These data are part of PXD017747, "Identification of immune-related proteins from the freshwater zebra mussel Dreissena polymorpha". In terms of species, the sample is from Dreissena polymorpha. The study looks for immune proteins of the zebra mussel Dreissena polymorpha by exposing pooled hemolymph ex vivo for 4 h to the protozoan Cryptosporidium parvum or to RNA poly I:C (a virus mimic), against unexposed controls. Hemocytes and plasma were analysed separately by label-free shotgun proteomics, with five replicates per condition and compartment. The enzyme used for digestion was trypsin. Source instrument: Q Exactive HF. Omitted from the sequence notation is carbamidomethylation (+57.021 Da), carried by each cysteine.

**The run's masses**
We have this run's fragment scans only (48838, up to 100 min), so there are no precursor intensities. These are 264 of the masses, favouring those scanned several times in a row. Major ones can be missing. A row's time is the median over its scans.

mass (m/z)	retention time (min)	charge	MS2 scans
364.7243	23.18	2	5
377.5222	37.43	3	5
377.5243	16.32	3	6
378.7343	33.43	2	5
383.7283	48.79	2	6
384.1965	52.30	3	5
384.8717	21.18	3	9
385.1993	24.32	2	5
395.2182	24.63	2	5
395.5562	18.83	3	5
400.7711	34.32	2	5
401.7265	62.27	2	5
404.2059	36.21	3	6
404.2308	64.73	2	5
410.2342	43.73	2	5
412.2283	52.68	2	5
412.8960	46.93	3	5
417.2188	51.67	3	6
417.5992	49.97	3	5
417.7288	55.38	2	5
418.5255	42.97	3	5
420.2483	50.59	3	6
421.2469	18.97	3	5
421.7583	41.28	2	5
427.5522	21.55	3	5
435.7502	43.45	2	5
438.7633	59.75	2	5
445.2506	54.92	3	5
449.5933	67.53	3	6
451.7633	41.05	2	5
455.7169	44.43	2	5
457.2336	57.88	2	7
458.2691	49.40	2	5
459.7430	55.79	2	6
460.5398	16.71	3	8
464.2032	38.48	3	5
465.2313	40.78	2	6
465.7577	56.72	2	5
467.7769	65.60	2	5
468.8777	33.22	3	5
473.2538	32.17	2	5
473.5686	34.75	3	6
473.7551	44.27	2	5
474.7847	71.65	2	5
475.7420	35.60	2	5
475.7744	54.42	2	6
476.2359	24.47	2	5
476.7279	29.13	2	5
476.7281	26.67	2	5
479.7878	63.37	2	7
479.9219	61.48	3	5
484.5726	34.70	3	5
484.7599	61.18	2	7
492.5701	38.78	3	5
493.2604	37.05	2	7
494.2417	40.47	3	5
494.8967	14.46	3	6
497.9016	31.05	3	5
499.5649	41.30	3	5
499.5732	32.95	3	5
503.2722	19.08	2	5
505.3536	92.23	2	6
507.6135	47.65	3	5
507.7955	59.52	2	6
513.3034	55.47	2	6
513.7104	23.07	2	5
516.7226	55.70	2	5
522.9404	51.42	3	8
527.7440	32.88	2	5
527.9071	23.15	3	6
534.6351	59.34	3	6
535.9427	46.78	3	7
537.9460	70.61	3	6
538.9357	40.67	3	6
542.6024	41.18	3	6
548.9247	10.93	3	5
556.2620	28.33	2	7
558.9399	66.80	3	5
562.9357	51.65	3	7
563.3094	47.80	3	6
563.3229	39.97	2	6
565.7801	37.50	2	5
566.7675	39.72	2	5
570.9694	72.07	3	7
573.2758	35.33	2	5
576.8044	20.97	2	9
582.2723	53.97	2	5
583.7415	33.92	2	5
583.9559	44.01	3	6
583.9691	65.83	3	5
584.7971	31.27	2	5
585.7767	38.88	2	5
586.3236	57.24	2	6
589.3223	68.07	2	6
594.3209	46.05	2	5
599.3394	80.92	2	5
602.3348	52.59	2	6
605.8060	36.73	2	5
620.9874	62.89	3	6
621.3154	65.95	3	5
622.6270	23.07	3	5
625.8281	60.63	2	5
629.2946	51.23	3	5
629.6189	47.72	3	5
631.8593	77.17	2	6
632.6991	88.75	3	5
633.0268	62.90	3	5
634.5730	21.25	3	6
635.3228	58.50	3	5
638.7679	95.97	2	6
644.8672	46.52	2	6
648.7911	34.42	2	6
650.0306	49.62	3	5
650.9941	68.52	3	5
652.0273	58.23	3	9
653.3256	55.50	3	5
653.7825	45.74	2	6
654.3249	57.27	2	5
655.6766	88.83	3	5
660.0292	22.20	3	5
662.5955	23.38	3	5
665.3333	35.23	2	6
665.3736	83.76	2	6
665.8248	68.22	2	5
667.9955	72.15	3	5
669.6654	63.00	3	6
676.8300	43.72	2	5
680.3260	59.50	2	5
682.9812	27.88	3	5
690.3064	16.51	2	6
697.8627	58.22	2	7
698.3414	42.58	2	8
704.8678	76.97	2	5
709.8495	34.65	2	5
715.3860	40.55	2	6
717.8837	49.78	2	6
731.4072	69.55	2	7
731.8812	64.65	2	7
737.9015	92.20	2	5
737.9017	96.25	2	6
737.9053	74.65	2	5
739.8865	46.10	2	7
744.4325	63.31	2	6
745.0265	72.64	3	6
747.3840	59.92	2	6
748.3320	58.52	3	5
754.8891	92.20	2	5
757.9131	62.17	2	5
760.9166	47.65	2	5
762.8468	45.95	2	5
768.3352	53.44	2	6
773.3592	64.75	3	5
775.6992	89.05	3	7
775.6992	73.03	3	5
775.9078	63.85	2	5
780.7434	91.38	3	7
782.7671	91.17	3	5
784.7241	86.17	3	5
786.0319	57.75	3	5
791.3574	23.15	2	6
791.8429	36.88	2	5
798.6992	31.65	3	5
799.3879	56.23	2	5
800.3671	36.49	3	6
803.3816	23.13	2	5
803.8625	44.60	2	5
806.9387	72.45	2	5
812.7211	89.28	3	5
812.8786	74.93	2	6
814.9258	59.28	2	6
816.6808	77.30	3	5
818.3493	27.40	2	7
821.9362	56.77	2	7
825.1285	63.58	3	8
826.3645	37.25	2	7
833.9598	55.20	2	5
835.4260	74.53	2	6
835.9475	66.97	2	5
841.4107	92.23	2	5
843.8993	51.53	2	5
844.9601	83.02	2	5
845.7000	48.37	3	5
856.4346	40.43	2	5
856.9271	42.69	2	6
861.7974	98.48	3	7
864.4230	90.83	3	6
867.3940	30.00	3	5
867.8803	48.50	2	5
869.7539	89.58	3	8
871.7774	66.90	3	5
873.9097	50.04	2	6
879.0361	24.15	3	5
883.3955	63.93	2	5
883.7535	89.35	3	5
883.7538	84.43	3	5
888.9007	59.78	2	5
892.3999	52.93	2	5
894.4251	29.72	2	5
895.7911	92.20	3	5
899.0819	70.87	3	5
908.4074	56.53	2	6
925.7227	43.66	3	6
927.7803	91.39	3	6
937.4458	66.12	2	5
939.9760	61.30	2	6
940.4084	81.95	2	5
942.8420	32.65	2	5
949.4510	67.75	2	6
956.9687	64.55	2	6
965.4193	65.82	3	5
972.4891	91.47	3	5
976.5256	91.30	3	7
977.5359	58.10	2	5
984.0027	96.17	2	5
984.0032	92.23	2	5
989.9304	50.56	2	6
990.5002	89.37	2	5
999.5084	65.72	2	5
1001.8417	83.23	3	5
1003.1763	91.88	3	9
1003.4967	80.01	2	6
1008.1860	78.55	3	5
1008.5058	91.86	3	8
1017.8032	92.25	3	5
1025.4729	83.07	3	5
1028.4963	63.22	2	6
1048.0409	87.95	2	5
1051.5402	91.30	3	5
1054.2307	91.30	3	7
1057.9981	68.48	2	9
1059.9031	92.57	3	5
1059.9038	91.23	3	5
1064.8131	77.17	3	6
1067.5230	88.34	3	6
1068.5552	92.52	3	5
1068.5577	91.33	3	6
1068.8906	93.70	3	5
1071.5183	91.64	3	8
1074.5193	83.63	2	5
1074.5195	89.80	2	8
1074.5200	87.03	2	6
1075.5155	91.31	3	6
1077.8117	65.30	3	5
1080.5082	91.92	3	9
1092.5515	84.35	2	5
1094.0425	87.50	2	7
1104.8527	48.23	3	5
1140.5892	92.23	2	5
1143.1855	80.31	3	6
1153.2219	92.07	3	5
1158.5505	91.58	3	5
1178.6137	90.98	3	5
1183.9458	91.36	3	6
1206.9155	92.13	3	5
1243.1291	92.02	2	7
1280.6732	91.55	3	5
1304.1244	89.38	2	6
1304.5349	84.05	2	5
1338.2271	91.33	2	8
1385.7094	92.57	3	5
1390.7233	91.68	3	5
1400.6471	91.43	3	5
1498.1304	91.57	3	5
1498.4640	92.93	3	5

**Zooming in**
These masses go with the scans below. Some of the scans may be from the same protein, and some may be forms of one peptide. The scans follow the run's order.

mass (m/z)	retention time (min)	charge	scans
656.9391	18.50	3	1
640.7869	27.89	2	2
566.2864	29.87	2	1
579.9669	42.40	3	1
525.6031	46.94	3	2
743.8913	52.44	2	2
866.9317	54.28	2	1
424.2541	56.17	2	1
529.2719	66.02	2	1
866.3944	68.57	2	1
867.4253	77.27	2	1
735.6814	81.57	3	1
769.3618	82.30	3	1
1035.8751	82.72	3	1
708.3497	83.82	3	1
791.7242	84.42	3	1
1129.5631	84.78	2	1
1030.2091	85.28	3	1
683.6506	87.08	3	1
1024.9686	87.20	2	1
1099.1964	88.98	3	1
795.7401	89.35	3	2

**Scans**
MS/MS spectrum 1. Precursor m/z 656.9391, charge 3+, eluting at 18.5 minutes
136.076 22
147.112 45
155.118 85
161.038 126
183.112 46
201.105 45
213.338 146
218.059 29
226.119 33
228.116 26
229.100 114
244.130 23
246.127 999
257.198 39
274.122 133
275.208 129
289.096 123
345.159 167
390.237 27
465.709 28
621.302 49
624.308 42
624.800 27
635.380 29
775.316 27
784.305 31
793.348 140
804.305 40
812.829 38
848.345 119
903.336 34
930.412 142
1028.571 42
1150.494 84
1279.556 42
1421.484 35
Putative IDs:
* CLAGCQEGYHGDACDKK (confident)
Protein: Uncharacterized protein (DPMN_091589, A0A9D4R041)
Fragment assignments: {"246.127": "a2", "345.159": "b3", "930.412": "y8", "793.348": "y7", "274.122": "b2", "275.208": "y2", "289.096": "int. CQ", "848.345": "y15++", "1150.494": "y10", "621.302": "y5", "147.112": "y1", "804.305": "y14-NH3++", "257.198": "y2-H2O", "812.829": "y14++", "903.336": "b16-NH3++", "218.059": "int. GC", "465.709": "y8++", "390.237": "y3", "775.316": "y13-H2O++", "244.130": "int. DK", "136.076": "imm. Y"}

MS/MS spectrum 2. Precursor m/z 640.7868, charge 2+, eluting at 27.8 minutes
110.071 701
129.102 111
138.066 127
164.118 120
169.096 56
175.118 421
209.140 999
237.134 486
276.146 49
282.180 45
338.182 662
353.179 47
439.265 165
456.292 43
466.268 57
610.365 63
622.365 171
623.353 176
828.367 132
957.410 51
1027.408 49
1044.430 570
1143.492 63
Putative IDs:
* HVSEGGGGFDYR (confident)
Protein: 1,4-alpha-glucan branching enzyme (DPMN_007701, A0A9D4MWN9)
Fragment assignments: {"209.140": "a2", "110.071": "imm. H", "338.182": "y2", "1044.430": "y10", "237.134": "b2", "175.118": "y1", "828.367": "b9", "1143.492": "y11", "957.410": "y9", "1027.408": "y10-NH3"}

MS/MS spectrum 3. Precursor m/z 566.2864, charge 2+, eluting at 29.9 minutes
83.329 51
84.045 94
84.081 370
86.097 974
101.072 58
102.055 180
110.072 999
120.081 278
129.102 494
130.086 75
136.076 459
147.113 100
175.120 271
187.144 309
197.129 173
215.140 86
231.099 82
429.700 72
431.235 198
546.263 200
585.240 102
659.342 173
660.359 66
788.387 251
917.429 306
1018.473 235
Putative IDs:
* ITEELDQQR (confident)
Protein: Uncharacterized protein (DPMN_138229, A0A9D4G689)
Fragment assignments: {"86.097": "imm. L/I", "187.144": "a2", "917.429": "y7", "175.120": "y1", "788.387": "y6", "1018.473": "y8", "546.263": "y4", "431.235": "y3", "102.055": "imm. E", "659.342": "y5", "197.129": "b2-H2O", "84.045": "imm. E-H2O", "215.140": "b2", "231.099": "int. TE", "101.072": "imm. Q"}

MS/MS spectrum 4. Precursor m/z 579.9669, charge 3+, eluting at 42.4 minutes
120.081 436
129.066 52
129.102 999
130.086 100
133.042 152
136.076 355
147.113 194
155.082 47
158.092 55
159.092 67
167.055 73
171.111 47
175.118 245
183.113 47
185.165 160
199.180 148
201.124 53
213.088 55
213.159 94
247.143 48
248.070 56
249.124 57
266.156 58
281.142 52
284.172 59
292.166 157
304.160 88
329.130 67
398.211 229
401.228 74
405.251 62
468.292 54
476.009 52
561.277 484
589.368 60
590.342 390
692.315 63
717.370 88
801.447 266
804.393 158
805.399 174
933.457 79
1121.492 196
Putative IDs:
* YKIVLDSDSGVYGGHK (confident)
Protein: 1,4-alpha-glucan branching enzyme (DPMN_007701, A0A9D4MWN9)
Fragment assignments: {"129.102": "y1-H2O", "561.277": "y5", "136.076": "imm. Y", "801.447": "b7-H2O", "398.211": "y4", "1121.492": "y11", "147.113": "y1", "804.393": "y8", "292.166": "b2", "130.086": "y1-NH3", "717.370": "y7", "401.228": "b7-H2O++", "405.251": "b3", "284.172": "y2", "281.142": "y5++"}

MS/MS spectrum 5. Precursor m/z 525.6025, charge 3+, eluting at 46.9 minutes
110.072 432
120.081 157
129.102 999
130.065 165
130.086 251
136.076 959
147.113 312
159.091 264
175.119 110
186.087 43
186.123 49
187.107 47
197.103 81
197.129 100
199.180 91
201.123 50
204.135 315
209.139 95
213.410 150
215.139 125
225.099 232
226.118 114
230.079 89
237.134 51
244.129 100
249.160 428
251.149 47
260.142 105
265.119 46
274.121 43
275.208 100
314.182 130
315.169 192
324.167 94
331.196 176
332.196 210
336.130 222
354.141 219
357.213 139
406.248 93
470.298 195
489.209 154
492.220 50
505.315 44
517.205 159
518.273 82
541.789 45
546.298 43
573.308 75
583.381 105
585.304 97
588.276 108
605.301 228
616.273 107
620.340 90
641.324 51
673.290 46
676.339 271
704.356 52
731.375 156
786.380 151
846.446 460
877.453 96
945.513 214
Putative IDs:
* IYESHVGIASWQGK (confident)
Protein: 1,4-alpha-glucan branching enzyme (DPMN_007701, A0A9D4MWN9)
Fragment assignments: {"129.102": "y1-H2O", "136.076": "imm. Y", "846.446": "y8", "110.072": "imm. H", "249.160": "a2", "204.135": "y2", "147.113": "y1", "676.339": "y6", "159.091": "imm. W", "130.086": "y1-NH3", "225.099": "int. SH", "605.301": "y5", "336.130": "int. ESH-H2O", "354.141": "int. ESH", "945.513": "y9", "332.196": "y3", "315.169": "y3-NH3", "517.205": "int. YESH", "786.380": "b7", "314.182": "y3-H2O", "588.276": "y5-NH3", "585.304": "y11++", "209.139": "int. HV-CO", "324.167": "int. SHV", "518.273": "y4", "197.103": "int. SH-CO", "641.324": "y12-NH3++", "237.134": "int. HV", "186.123": "y2-H2O", "187.107": "y2-NH3", "541.789": "y10++", "186.087": "int. QG"}

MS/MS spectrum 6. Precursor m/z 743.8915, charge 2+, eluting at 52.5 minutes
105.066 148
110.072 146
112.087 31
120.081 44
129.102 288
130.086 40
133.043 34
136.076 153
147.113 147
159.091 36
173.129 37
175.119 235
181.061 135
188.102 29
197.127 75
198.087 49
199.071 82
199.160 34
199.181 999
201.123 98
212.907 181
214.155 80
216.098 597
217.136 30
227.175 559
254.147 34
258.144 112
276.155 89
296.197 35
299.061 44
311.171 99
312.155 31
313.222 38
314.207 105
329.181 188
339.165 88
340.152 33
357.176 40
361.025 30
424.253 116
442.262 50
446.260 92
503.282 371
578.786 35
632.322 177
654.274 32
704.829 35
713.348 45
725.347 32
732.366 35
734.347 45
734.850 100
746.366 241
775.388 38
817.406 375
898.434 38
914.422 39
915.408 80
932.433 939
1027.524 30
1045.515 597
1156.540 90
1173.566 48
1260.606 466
Putative IDs:
* LLSQIDANEGGLEK (confident)
Protein: 1,4-alpha-glucan branching enzyme (DPMN_007701, A0A9D4MWN9)
Fragment assignments: {"199.181": "a2", "932.433": "y9", "216.098": "int. SQ", "1045.515": "y10", "227.175": "b2", "1260.606": "y12", "817.406": "y8", "503.282": "y5", "129.102": "y1-H2O", "746.366": "y7", "329.181": "int. LSQ", "632.322": "y6", "147.113": "y1", "424.253": "b4-H2O", "258.144": "y2-H2O", "314.207": "b3", "311.171": "int. LSQ-H2O", "201.123": "int. LS", "446.260": "y4", "1156.540": "y11-NH3", "276.155": "y2", "915.408": "y9-NH3", "442.262": "b4", "198.087": "int. SQ-H2O", "1173.566": "y11", "130.086": "y1-NH3", "357.176": "int. QID", "914.422": "y9-H2O", "173.129": "int. LS-CO", "296.197": "b3-H2O", "188.102": "int. SQ-CO"}

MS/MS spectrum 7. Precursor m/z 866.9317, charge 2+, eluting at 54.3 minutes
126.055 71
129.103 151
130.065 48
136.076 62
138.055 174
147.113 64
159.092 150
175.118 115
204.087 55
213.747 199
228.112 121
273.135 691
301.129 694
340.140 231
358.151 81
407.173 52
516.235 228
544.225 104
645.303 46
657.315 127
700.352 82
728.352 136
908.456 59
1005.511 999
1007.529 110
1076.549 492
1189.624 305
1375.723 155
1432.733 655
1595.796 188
Putative IDs:
* HYGWLAPGAQQYVSR (confident)
Protein: 1,4-alpha-glucan branching enzyme (DPMN_007701, A0A9D4MWN9)
Fragment assignments: {"1005.511": "y9", "301.129": "b2", "273.135": "a2", "1432.733": "y13", "1076.549": "y10", "1189.624": "y11", "340.140": "b3-H2O", "516.235": "a4", "1595.796": "y14", "1375.723": "y12", "159.092": "imm. W", "728.352": "b6", "657.315": "b5", "175.118": "y1", "544.225": "b4", "700.352": "a6", "358.151": "b3", "136.076": "imm. Y", "908.456": "y8", "407.173": "int. YGW", "645.303": "int. PGAQQY"}

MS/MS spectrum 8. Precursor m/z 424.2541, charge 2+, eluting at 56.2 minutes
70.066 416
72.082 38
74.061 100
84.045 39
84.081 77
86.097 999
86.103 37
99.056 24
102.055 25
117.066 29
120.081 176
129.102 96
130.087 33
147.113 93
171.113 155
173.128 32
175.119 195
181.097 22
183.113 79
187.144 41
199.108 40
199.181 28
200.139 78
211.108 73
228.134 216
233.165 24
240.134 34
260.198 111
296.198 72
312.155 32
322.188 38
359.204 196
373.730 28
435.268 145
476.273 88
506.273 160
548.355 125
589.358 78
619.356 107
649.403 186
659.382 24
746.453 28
Putative IDs:
* TPTILFR (probable)
Protein: HECT domain-containing protein (DPMN_027561, A0A9D4RDK2)
Fragment assignments: {"86.097": "imm. L/I", "70.066": "imm. P", "175.119": "y1", "649.403": "y5", "120.081": "imm. F", "171.113": "a2", "435.268": "y3", "548.355": "y4", "74.061": "a1", "199.108": "b2", "322.188": "y2", "373.730": "y6++", "746.453": "y6", "181.097": "b2-H2O"}

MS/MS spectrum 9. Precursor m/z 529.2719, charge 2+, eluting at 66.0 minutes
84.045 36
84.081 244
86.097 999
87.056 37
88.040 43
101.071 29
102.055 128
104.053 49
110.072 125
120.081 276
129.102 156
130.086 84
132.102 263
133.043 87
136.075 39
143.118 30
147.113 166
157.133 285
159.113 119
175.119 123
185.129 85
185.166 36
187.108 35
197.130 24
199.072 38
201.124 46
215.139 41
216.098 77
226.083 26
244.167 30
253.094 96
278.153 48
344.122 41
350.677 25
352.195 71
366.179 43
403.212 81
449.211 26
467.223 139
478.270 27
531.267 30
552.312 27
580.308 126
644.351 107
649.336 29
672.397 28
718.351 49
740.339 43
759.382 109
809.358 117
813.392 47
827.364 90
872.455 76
Putative IDs:
* TLHDLCSVL (confident)
Protein: Opine dehydrogenase domain-containing protein (DPMN_082281, A0A9D4BGQ0)
Fragment assignments: {"86.097": "imm. L/I", "132.102": "y1", "467.223": "b4", "580.308": "b5", "110.072": "imm. H", "809.358": "b7-H2O", "827.364": "b7", "133.043": "imm. C(cam)", "352.195": "b3", "740.339": "b6", "366.179": "int. LHD", "88.040": "imm. D", "215.139": "b2", "552.312": "a5", "449.211": "b4-H2O", "197.130": "b2-H2O"}
Probably co-isolated: ALLDIQPMR [z=2] - y1 175.119, b2 185.129, y3 403.212, y4 531.267, y5 644.351, y6 759.382

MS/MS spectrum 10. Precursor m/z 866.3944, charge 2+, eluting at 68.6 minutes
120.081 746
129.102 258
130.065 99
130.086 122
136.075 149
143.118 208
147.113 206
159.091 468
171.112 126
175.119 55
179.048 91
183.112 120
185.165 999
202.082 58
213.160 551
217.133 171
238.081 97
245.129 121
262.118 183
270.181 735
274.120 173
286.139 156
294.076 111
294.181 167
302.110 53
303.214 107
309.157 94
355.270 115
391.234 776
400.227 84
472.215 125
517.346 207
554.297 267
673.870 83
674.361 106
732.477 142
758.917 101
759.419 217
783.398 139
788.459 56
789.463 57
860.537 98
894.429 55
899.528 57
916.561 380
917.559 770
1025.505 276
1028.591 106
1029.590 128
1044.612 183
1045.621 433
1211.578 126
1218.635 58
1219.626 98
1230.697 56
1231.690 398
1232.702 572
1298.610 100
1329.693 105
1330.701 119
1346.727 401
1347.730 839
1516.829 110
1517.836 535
Putative IDs:
* GDFNSWNQTQYPFK (confident)
Protein: 1,4-alpha-glucan branching enzyme (DPMN_007701, A0A9D4MWN9)
Fragment assignments: {"391.234": "y3", "120.081": "imm. F", "159.091": "imm. W", "1025.505": "y8", "554.297": "y4", "129.102": "y1-H2O", "147.113": "y1", "294.181": "y2", "136.075": "imm. Y", "783.398": "y6", "1211.578": "y9", "472.215": "int. NQTQ", "130.086": "y1-NH3", "1298.610": "y10", "894.429": "y7-NH3", "302.110": "b3-H2O"}

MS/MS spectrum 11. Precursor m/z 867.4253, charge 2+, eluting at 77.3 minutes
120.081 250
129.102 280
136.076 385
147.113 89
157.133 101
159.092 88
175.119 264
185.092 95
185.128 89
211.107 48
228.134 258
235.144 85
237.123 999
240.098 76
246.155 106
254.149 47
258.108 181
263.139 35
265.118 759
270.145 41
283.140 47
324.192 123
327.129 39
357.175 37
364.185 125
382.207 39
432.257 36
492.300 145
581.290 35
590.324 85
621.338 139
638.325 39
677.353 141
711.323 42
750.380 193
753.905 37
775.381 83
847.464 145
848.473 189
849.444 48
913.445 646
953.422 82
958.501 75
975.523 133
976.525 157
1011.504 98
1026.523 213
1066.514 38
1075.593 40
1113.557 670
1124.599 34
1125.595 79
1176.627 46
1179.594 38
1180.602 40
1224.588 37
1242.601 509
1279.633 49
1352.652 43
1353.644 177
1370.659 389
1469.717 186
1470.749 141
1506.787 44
Putative IDs:
* TYVQESIYEEFVAR (confident)
Protein: Aldehyde dehydrogenase domain-containing protein (DPMN_137925, A0A9D4G8T9)
Fragment assignments: {"237.123": "a2", "265.118": "b2", "1113.557": "y9", "913.445": "y7", "1242.601": "y10", "1370.659": "y11", "136.076": "imm. Y", "175.119": "y1", "228.134": "int. VQ", "120.081": "imm. F", "1026.523": "y8", "750.380": "y6", "1469.717": "y12", "258.108": "int. QE", "1353.644": "y11-NH3", "492.300": "y4", "621.338": "y5", "364.185": "b3", "246.155": "y2", "235.144": "int. YV-CO", "240.098": "int. QE-H2O", "1352.652": "y11-H2O", "1224.588": "y10-H2O", "357.175": "int. VQE", "263.139": "int. YV"}
Probably co-isolated: LALGDNSPAVAGGLNATVQGISGTGSLR [z=3] - b2 185.128, y4 432.257, y6 590.324, y7 677.353, y9 847.464, y10 975.523

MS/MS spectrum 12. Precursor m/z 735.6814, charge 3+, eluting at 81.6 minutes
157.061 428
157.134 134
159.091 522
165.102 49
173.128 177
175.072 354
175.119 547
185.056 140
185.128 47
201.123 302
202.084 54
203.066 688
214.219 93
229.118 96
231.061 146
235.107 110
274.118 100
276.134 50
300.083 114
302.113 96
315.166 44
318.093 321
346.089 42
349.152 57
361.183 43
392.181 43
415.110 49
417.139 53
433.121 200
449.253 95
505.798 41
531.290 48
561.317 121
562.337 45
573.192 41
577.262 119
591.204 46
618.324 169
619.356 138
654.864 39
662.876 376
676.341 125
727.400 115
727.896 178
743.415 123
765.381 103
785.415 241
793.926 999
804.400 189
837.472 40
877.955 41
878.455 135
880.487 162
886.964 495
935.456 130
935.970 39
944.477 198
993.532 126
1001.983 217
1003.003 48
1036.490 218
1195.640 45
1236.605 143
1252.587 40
Putative IDs:
* SDDDWDFSNIIHTLTNRR (confident)
Protein: 1,4-alpha-glucan branching enzyme (DPMN_007701, A0A9D4MWN9)
Fragment assignments: {"793.926": "y13++", "203.066": "b2", "175.119": "y1", "159.091": "imm. W", "886.964": "y14++", "662.876": "y11++", "175.072": "a2", "318.093": "b3", "785.415": "y13-NH3++", "1001.983": "y16++", "433.121": "b4", "944.477": "y15++", "727.896": "y12-NH3++", "880.487": "y7-NH3", "231.061": "int. DD", "185.056": "b2-H2O", "619.356": "y10++", "878.455": "y14-NH3++", "743.415": "y6-NH3", "727.400": "y12-H2O++", "300.083": "b3-H2O", "235.107": "int. FS", "274.118": "int. DW-CO", "302.113": "int. DW", "449.253": "y7++", "349.152": "int. FSN", "202.084": "int. SN", "417.139": "int. DDW", "415.110": "b4-H2O", "562.337": "y9++", "315.166": "int. SNI", "346.089": "int. DDD", "877.955": "y14-H2O++", "505.798": "y8++", "935.970": "y15-NH3++"}
Probably co-isolated: DLYANVVLSGGTTM[+15.9949]FSGIADR [z=3] - b2 229.118, y3 361.183, b3 392.181, y5 531.290, b5 577.262, y6 618.324

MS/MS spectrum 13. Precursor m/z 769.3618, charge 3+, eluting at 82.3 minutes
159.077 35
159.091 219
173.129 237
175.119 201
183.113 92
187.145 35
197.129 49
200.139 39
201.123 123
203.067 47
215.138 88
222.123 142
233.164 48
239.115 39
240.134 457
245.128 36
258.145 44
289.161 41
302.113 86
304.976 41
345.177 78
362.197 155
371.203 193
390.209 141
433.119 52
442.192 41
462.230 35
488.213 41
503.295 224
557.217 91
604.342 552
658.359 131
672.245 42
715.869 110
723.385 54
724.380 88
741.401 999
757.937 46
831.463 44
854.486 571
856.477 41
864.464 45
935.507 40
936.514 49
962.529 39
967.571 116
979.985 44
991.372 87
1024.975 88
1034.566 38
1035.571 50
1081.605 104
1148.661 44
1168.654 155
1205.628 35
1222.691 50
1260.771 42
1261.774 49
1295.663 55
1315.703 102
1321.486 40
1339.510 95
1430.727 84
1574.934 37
Putative IDs:
* EKSDDDWDFSNIIHTLTNR (confident)
Protein: 1,4-alpha-glucan branching enzyme (DPMN_007701, A0A9D4MWN9)
Fragment assignments: {"741.401": "y6", "854.486": "y7", "604.342": "y5", "240.134": "b2-H2O", "503.295": "y4", "159.091": "imm. W", "175.119": "y1", "371.203": "y6++", "362.197": "y6-H2O++", "1168.654": "y10", "390.209": "y3", "658.359": "y11++", "967.571": "y8", "715.869": "y12++", "1081.605": "y9", "1315.703": "y11", "1339.510": "b11", "557.217": "b5-H2O", "1024.975": "y17++", "215.138": "int. TL", "724.380": "y6-NH3", "991.372": "b8", "302.113": "int. DW", "1430.727": "y12", "345.177": "b3", "723.385": "y6-H2O", "433.119": "int. SDDD", "197.129": "int. TL-H2O", "203.067": "int. SD", "258.145": "b2", "672.245": "b6-H2O", "442.192": "b4-H2O", "289.161": "y2", "1321.486": "b11-H2O", "239.115": "int. HT", "187.145": "int. TL-CO"}

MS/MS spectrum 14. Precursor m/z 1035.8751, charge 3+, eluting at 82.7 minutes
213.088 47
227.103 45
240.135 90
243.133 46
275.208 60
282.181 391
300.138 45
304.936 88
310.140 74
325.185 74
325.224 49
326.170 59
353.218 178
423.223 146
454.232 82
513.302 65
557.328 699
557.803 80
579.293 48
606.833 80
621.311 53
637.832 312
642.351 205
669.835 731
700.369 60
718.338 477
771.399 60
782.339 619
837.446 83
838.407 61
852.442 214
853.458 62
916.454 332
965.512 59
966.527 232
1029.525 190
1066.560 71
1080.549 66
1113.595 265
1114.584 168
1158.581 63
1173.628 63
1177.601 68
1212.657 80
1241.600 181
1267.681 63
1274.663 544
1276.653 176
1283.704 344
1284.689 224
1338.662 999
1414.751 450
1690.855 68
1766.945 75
Putative IDs:
* KLVGDPNLEFVAMPALAPPDLPM[+15.9949]DPELAK at M+1 (probable)
Protein: GTP-binding nuclear protein (DPMN_015507, A0A9D4S683)
Fragment assignments: {"1338.662": "y12", "669.835": "y12++", "557.328": "y5", "1274.663": "b24++", "1414.751": "b13", "282.181": "int. PAL", "1283.704": "b12", "916.454": "y8", "637.832": "y12-CH4SO++", "1113.595": "b10", "966.527": "b9", "852.442": "y8-CH4SO", "642.351": "b12++", "1029.525": "y9", "1241.600": "y11", "353.218": "int. PALA", "423.223": "int. PPDL", "454.232": "int. PNLE", "606.833": "b11++", "1212.657": "b11", "1766.945": "b17", "310.140": "int. PPD", "325.185": "int. PNL", "1690.855": "y16", "1177.601": "y11-CH4SO", "513.302": "b5", "700.369": "int. PNLEFV", "326.170": "int. PDL", "621.311": "y11++", "213.088": "int. DP", "243.133": "int. LE", "227.103": "int. PE", "300.138": "int. AMP"}

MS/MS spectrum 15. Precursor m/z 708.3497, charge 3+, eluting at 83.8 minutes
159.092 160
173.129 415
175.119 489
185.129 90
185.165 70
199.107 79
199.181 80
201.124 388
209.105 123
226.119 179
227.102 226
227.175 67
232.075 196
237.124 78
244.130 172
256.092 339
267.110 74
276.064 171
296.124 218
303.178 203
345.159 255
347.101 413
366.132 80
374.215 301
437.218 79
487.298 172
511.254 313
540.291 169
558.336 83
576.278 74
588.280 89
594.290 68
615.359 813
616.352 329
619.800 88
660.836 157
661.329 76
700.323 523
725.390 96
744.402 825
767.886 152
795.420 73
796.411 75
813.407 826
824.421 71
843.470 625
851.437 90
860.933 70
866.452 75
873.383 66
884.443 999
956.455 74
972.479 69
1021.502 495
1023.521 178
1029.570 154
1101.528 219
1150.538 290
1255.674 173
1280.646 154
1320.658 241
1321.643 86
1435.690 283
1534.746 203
Putative IDs: unidentified

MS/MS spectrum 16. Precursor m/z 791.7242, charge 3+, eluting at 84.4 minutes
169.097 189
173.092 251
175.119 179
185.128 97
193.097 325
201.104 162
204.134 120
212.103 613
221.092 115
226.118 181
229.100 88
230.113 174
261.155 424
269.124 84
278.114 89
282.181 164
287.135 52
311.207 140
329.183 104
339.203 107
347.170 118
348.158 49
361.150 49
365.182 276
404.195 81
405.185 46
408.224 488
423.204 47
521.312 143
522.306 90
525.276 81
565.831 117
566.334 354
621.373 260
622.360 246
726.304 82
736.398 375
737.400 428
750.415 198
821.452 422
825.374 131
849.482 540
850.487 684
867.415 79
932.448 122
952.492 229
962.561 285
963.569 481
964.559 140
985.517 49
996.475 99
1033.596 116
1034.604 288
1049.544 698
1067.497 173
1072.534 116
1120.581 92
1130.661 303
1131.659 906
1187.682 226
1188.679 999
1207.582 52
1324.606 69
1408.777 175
Putative IDs:
* TSDN[+0.9840]GIHVLEWAPMAEGIYLR (probable)
Protein: 1,4-alpha-glucan branching enzyme (DPMN_007701, A0A9D4MWN9)
Fragment assignments: {"1049.544": "y9", "821.452": "y7", "621.373": "y5", "952.492": "y8", "750.415": "y6", "175.119": "y1", "1067.497": "b10", "825.374": "b8", "1120.581": "y10", "726.304": "b7", "525.276": "y9++", "1324.606": "b12"}

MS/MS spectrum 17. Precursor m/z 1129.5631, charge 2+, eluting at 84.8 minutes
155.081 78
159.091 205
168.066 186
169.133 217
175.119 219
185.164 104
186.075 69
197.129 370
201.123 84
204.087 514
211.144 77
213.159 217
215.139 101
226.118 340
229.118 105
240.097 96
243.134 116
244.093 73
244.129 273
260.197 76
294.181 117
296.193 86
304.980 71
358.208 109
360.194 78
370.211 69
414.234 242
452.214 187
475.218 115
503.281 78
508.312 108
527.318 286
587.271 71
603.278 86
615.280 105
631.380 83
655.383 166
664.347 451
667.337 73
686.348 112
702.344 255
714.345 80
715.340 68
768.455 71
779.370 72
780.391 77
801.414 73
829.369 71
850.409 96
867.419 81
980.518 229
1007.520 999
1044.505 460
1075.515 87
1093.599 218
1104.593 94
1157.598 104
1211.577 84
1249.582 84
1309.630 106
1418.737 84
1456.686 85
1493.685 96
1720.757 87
Putative IDs:
* VPVYDQVFWDPPEQYVFK at M+2 (possible)
Protein: 1,4-alpha-glucan branching enzyme (DPMN_007701, A0A9D4MWN9), if the peptide is right
Fragment assignments: {"1007.520": "y8", "197.129": "b2", "702.344": "b6", "169.133": "a2", "159.091": "imm. W", "452.214": "int. PPEQ", "294.181": "y2", "475.218": "int. PVYD", "615.280": "int. PPEQY", "296.193": "b3", "603.278": "int. PVYDQ", "1249.582": "b10", "714.345": "int. PPEQYV", "360.194": "int. PVY", "801.414": "b7"}

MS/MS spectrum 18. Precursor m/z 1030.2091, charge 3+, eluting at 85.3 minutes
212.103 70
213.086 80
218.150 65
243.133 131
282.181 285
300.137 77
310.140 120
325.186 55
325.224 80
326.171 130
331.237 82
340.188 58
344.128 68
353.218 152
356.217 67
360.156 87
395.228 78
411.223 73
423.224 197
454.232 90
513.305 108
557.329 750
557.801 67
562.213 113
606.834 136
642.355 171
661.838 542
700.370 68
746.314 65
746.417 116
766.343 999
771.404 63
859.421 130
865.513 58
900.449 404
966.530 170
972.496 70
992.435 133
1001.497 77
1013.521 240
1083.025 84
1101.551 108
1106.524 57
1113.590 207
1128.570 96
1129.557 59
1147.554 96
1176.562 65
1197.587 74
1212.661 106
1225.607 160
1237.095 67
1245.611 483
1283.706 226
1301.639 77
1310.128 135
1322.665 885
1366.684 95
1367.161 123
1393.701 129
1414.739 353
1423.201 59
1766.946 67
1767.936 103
Putative IDs:
* KLVGDPNLEFVAMPALAPPDLPMDPELAK (confident)
Protein: GTP-binding nuclear protein (DPMN_015507, A0A9D4S683)
Fragment assignments: {"1322.665": "y12", "557.329": "y5", "661.838": "y12++", "900.449": "y8", "1414.739": "b13", "282.181": "int. PAL", "1013.521": "y9", "1283.706": "b12", "1113.590": "b10", "423.224": "int. PPDL", "642.355": "b12++", "966.530": "b9", "1225.607": "y11", "353.218": "int. PALA", "606.834": "b11++", "243.133": "int. LE", "326.171": "int. PDL", "1393.701": "y13", "310.140": "int. PPD", "513.305": "b5", "1212.661": "b11", "1767.936": "b17 M+1", "1128.570": "y10", "454.232": "int. PNLE", "331.237": "y3", "213.086": "int. DP", "300.137": "int. AMP", "411.223": "int. PELA", "212.103": "int. PN", "700.370": "int. PNLEFV", "344.128": "int. PMD", "1766.946": "b17", "218.150": "y2", "340.188": "int. PEL", "325.186": "int. PNL"}

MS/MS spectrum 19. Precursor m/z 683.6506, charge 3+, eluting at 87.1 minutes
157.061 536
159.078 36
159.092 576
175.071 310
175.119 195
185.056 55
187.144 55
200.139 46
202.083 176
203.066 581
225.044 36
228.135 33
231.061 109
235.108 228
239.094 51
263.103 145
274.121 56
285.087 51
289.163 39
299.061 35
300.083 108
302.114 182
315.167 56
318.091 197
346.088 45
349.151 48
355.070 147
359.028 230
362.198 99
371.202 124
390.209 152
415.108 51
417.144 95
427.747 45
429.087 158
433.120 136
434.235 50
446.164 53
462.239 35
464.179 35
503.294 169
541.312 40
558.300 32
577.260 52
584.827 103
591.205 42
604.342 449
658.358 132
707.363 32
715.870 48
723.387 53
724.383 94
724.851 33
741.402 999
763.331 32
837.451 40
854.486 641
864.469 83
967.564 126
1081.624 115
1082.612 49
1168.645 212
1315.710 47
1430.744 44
Relative to scan 12, this peptide measures about 156.09 Da lighter. Recurring here: scan 12's b2, b3, b4 and y1. Moved by the same mass, divided by the ion's charge: that scan's y7++ to 371.202 (y6++ here), y8++ to 427.747 (y7++ here), y10++ to 541.312 (y9++ here), y11++ to 584.827 (y10++ here), y13++ to 715.870 (y12++ here).
Putative IDs:
* SDDDWDFSNIIHTLTNR (confident)
Protein: 1,4-alpha-glucan branching enzyme (DPMN_007701, A0A9D4MWN9)
Fragment assignments: {"741.402": "y6", "854.486": "y7", "203.066": "b2", "159.092": "imm. W", "604.342": "y5", "175.071": "a2", "235.108": "int. FS", "1168.645": "y10", "318.091": "b3", "175.119": "y1", "302.114": "int. DW", "202.083": "int. SN", "503.294": "y4", "390.209": "y3", "263.103": "int. DF", "433.120": "b4", "658.358": "y11++", "967.564": "y8", "371.202": "y6++", "1081.624": "y9", "231.061": "int. DD", "300.083": "b3-H2O", "584.827": "y10++", "362.198": "y6-H2O++", "417.144": "int. DDW", "724.383": "y6-NH3", "274.121": "int. DW-CO", "315.167": "int. SNI", "185.056": "b2-H2O", "723.387": "y6-H2O", "415.108": "b4-H2O", "349.151": "int. FSN", "715.870": "y12++", "1315.710": "y11", "200.139": "int. NI-CO", "346.088": "int. DDD", "427.747": "y7++", "1430.744": "y12", "541.312": "y9++", "837.451": "y7-NH3", "289.163": "y2", "464.179": "int. DFSN", "228.135": "int. NI", "707.363": "y12-NH3++"}

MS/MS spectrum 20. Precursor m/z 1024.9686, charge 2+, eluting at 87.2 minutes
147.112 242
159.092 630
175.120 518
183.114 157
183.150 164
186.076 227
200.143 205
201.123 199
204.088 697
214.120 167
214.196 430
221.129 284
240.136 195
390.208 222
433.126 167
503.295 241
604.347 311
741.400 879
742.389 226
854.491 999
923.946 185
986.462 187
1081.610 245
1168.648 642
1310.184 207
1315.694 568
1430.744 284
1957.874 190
The same neutral mass as scan 19, at another charge and at about the same time. Recurring here: scan 19's y4, y5, y6, y7, y9, y10, y11 and y12.
Putative IDs:
* SDDDWDFSNIIHTLTNR (confident)
Protein: 1,4-alpha-glucan branching enzyme (DPMN_007701, A0A9D4MWN9)
Fragment assignments: {"854.491": "y7", "741.400": "y6", "1168.648": "y10", "159.092": "imm. W", "1315.694": "y11", "175.120": "y1", "604.347": "y5", "1430.744": "y12", "1081.610": "y9", "503.295": "y4", "390.208": "y3", "923.946": "y15++", "433.126": "b4"}

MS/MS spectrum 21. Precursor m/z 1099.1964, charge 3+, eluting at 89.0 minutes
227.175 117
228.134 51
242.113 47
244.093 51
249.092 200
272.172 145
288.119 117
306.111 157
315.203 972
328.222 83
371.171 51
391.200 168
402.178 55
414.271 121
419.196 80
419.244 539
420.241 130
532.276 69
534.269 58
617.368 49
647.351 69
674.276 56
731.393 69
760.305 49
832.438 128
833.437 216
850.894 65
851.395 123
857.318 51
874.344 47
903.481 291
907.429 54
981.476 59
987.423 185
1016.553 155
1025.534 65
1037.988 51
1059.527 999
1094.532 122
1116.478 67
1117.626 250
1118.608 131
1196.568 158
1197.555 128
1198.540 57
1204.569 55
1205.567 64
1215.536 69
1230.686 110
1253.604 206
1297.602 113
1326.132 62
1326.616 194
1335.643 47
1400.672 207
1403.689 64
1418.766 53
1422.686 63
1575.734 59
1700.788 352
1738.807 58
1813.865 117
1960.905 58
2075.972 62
Putative IDs:
* LITM[+15.9949]GLGGEGYLNFIGNEFGHPEWLDFPR (confident)
Protein: 1,4-alpha-glucan branching enzyme (DPMN_007701, A0A9D4MWN9)
Fragment assignments: {"1059.527": "y8", "419.244": "y3", "1700.788": "y14", "833.437": "y6", "1400.672": "y11", "1253.604": "y10", "249.092": "int. TM[+15.9949]", "391.200": "int. YLN", "1196.568": "y9", "306.111": "int. TM[+15.9949]G", "272.172": "y2", "851.395": "y14++ M+1", "1094.532": "y18++", "227.175": "b2", "1813.865": "y15", "1297.602": "y22++", "328.222": "b3", "419.196": "int. ITM[+15.9949]G", "532.276": "b5", "647.351": "y5", "850.894": "y14++", "1326.132": "y23++", "534.269": "y4", "1960.905": "y16", "1204.569": "y20++", "907.429": "y15++", "1037.988": "y17++", "244.093": "int. NE", "228.134": "int. LN", "1335.643": "b13"}

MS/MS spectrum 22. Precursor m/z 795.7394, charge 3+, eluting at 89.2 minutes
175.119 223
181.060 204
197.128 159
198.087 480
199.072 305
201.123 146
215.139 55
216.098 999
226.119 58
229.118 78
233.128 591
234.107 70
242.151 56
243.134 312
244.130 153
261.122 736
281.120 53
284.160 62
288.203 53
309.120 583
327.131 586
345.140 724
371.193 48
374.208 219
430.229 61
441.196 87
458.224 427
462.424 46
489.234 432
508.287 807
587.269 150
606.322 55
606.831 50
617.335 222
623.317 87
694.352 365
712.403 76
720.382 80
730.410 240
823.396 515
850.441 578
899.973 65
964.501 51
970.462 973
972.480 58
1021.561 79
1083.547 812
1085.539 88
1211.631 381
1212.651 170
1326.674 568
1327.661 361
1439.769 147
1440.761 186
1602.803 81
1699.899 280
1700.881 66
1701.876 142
Putative IDs:
* [+42.0106]-SSQIEVPYIDKLFEADGYLR (confident)
Protein: 1,4-alpha-glucan branching enzyme (DPMN_007701, A0A9D4MWN9)
Fragment assignments: {"216.098": "int. SQ", "970.462": "y8", "1083.547": "y9", "508.287": "y4", "261.122": "int. PY", "345.140": "b3", "233.128": "int. PY-CO", "327.131": "b3-H2O", "850.441": "y14++", "1326.674": "y11", "823.396": "y7", "198.087": "int. SQ-H2O", "489.234": "int. EVPY", "458.224": "b4", "1211.631": "y10", "694.352": "y6", "243.134": "int. IE", "199.072": "b2-H2O", "730.410": "int. PYIDKL", "175.119": "y1", "374.208": "int. PYI", "1440.761": "y12 M+1", "197.128": "int. VP", "244.130": "int. DK", "587.269": "b5", "1439.769": "y12", "201.123": "int. EV-CO", "623.317": "y5", "441.196": "b4-NH3", "1602.803": "y13", "720.382": "y12++", "229.118": "int. EV", "899.973": "y15++", "430.229": "a4", "242.151": "int. QI", "215.139": "int. IE-CO", "606.322": "y10++", "288.203": "y2", "964.501": "y16++", "371.193": "int. QIE"}

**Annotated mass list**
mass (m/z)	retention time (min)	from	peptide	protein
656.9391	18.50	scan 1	CLAGCQEGYHGDACDKK	Uncharacterized protein (A0A9D4R041)
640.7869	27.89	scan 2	HVSEGGGGFDYR	1,4-alpha-glucan branching enzyme (A0A9D4MWN9)
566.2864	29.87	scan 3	ITEELDQQR	Uncharacterized protein (A0A9D4G689)
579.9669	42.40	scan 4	YKIVLDSDSGVYGGHK	1,4-alpha-glucan branching enzyme (A0A9D4MWN9)
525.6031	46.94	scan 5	IYESHVGIASWQGK	1,4-alpha-glucan branching enzyme (A0A9D4MWN9)
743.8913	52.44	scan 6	LLSQIDANEGGLEK	1,4-alpha-glucan branching enzyme (A0A9D4MWN9)
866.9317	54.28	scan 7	HYGWLAPGAQQYVSR	1,4-alpha-glucan branching enzyme (A0A9D4MWN9)
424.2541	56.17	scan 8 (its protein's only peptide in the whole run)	TPTILFR	HECT domain-containing protein (A0A9D4RDK2) (rests on one peptide)
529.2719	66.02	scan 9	TLHDLCSVL	Opine dehydrogenase domain-containing protein (A0A9D4BGQ0)
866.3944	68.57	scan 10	GDFNSWNQTQYPFK	1,4-alpha-glucan branching enzyme (A0A9D4MWN9)
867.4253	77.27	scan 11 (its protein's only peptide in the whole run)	TYVQESIYEEFVAR	Aldehyde dehydrogenase domain-containing protein (A0A9D4G8T9) (rests on one peptide)
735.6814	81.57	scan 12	SDDDWDFSNIIHTLTNRR	1,4-alpha-glucan branching enzyme (A0A9D4MWN9)
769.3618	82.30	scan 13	EKSDDDWDFSNIIHTLTNR	1,4-alpha-glucan branching enzyme (A0A9D4MWN9)
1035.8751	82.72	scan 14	KLVGDPNLEFVAMPALAPPDLPM[+15.9949]DPELAK at M+1	GTP-binding nuclear protein (A0A9D4S683)
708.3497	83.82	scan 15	unlabelled	-
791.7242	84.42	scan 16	TSDN[+0.9840]GIHVLEWAPMAEGIYLR	1,4-alpha-glucan branching enzyme (A0A9D4MWN9)
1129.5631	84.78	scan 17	VPVYDQVFWDPPEQYVFK at M+2 (uncertain)	1,4-alpha-glucan branching enzyme (A0A9D4MWN9), if the peptide is right
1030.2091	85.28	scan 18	KLVGDPNLEFVAMPALAPPDLPMDPELAK	GTP-binding nuclear protein (A0A9D4S683)
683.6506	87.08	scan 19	SDDDWDFSNIIHTLTNR	1,4-alpha-glucan branching enzyme (A0A9D4MWN9)
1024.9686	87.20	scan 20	SDDDWDFSNIIHTLTNR	1,4-alpha-glucan branching enzyme (A0A9D4MWN9)
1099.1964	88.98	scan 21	LITM[+15.9949]GLGGEGYLNFIGNEFGHPEWLDFPR	1,4-alpha-glucan branching enzyme (A0A9D4MWN9)
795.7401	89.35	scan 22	[+42.0106]-SSQIEVPYIDKLFEADGYLR	1,4-alpha-glucan branching enzyme (A0A9D4MWN9)

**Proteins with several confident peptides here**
- Scans 2, 4, 5, 6, 7, 10, 12, 13, 16, 19, 20, 21 and 22: 12 peptides of 1,4-alpha-glucan branching enzyme (DPMN_007701, A0A9D4MWN9). These scans cover residues 2-21, 37-50, 63-97, 181-194, 406-417, 432-451, 508-536, 576-590 and 635-650 of its 688 residues. Scan 17 may belong here too.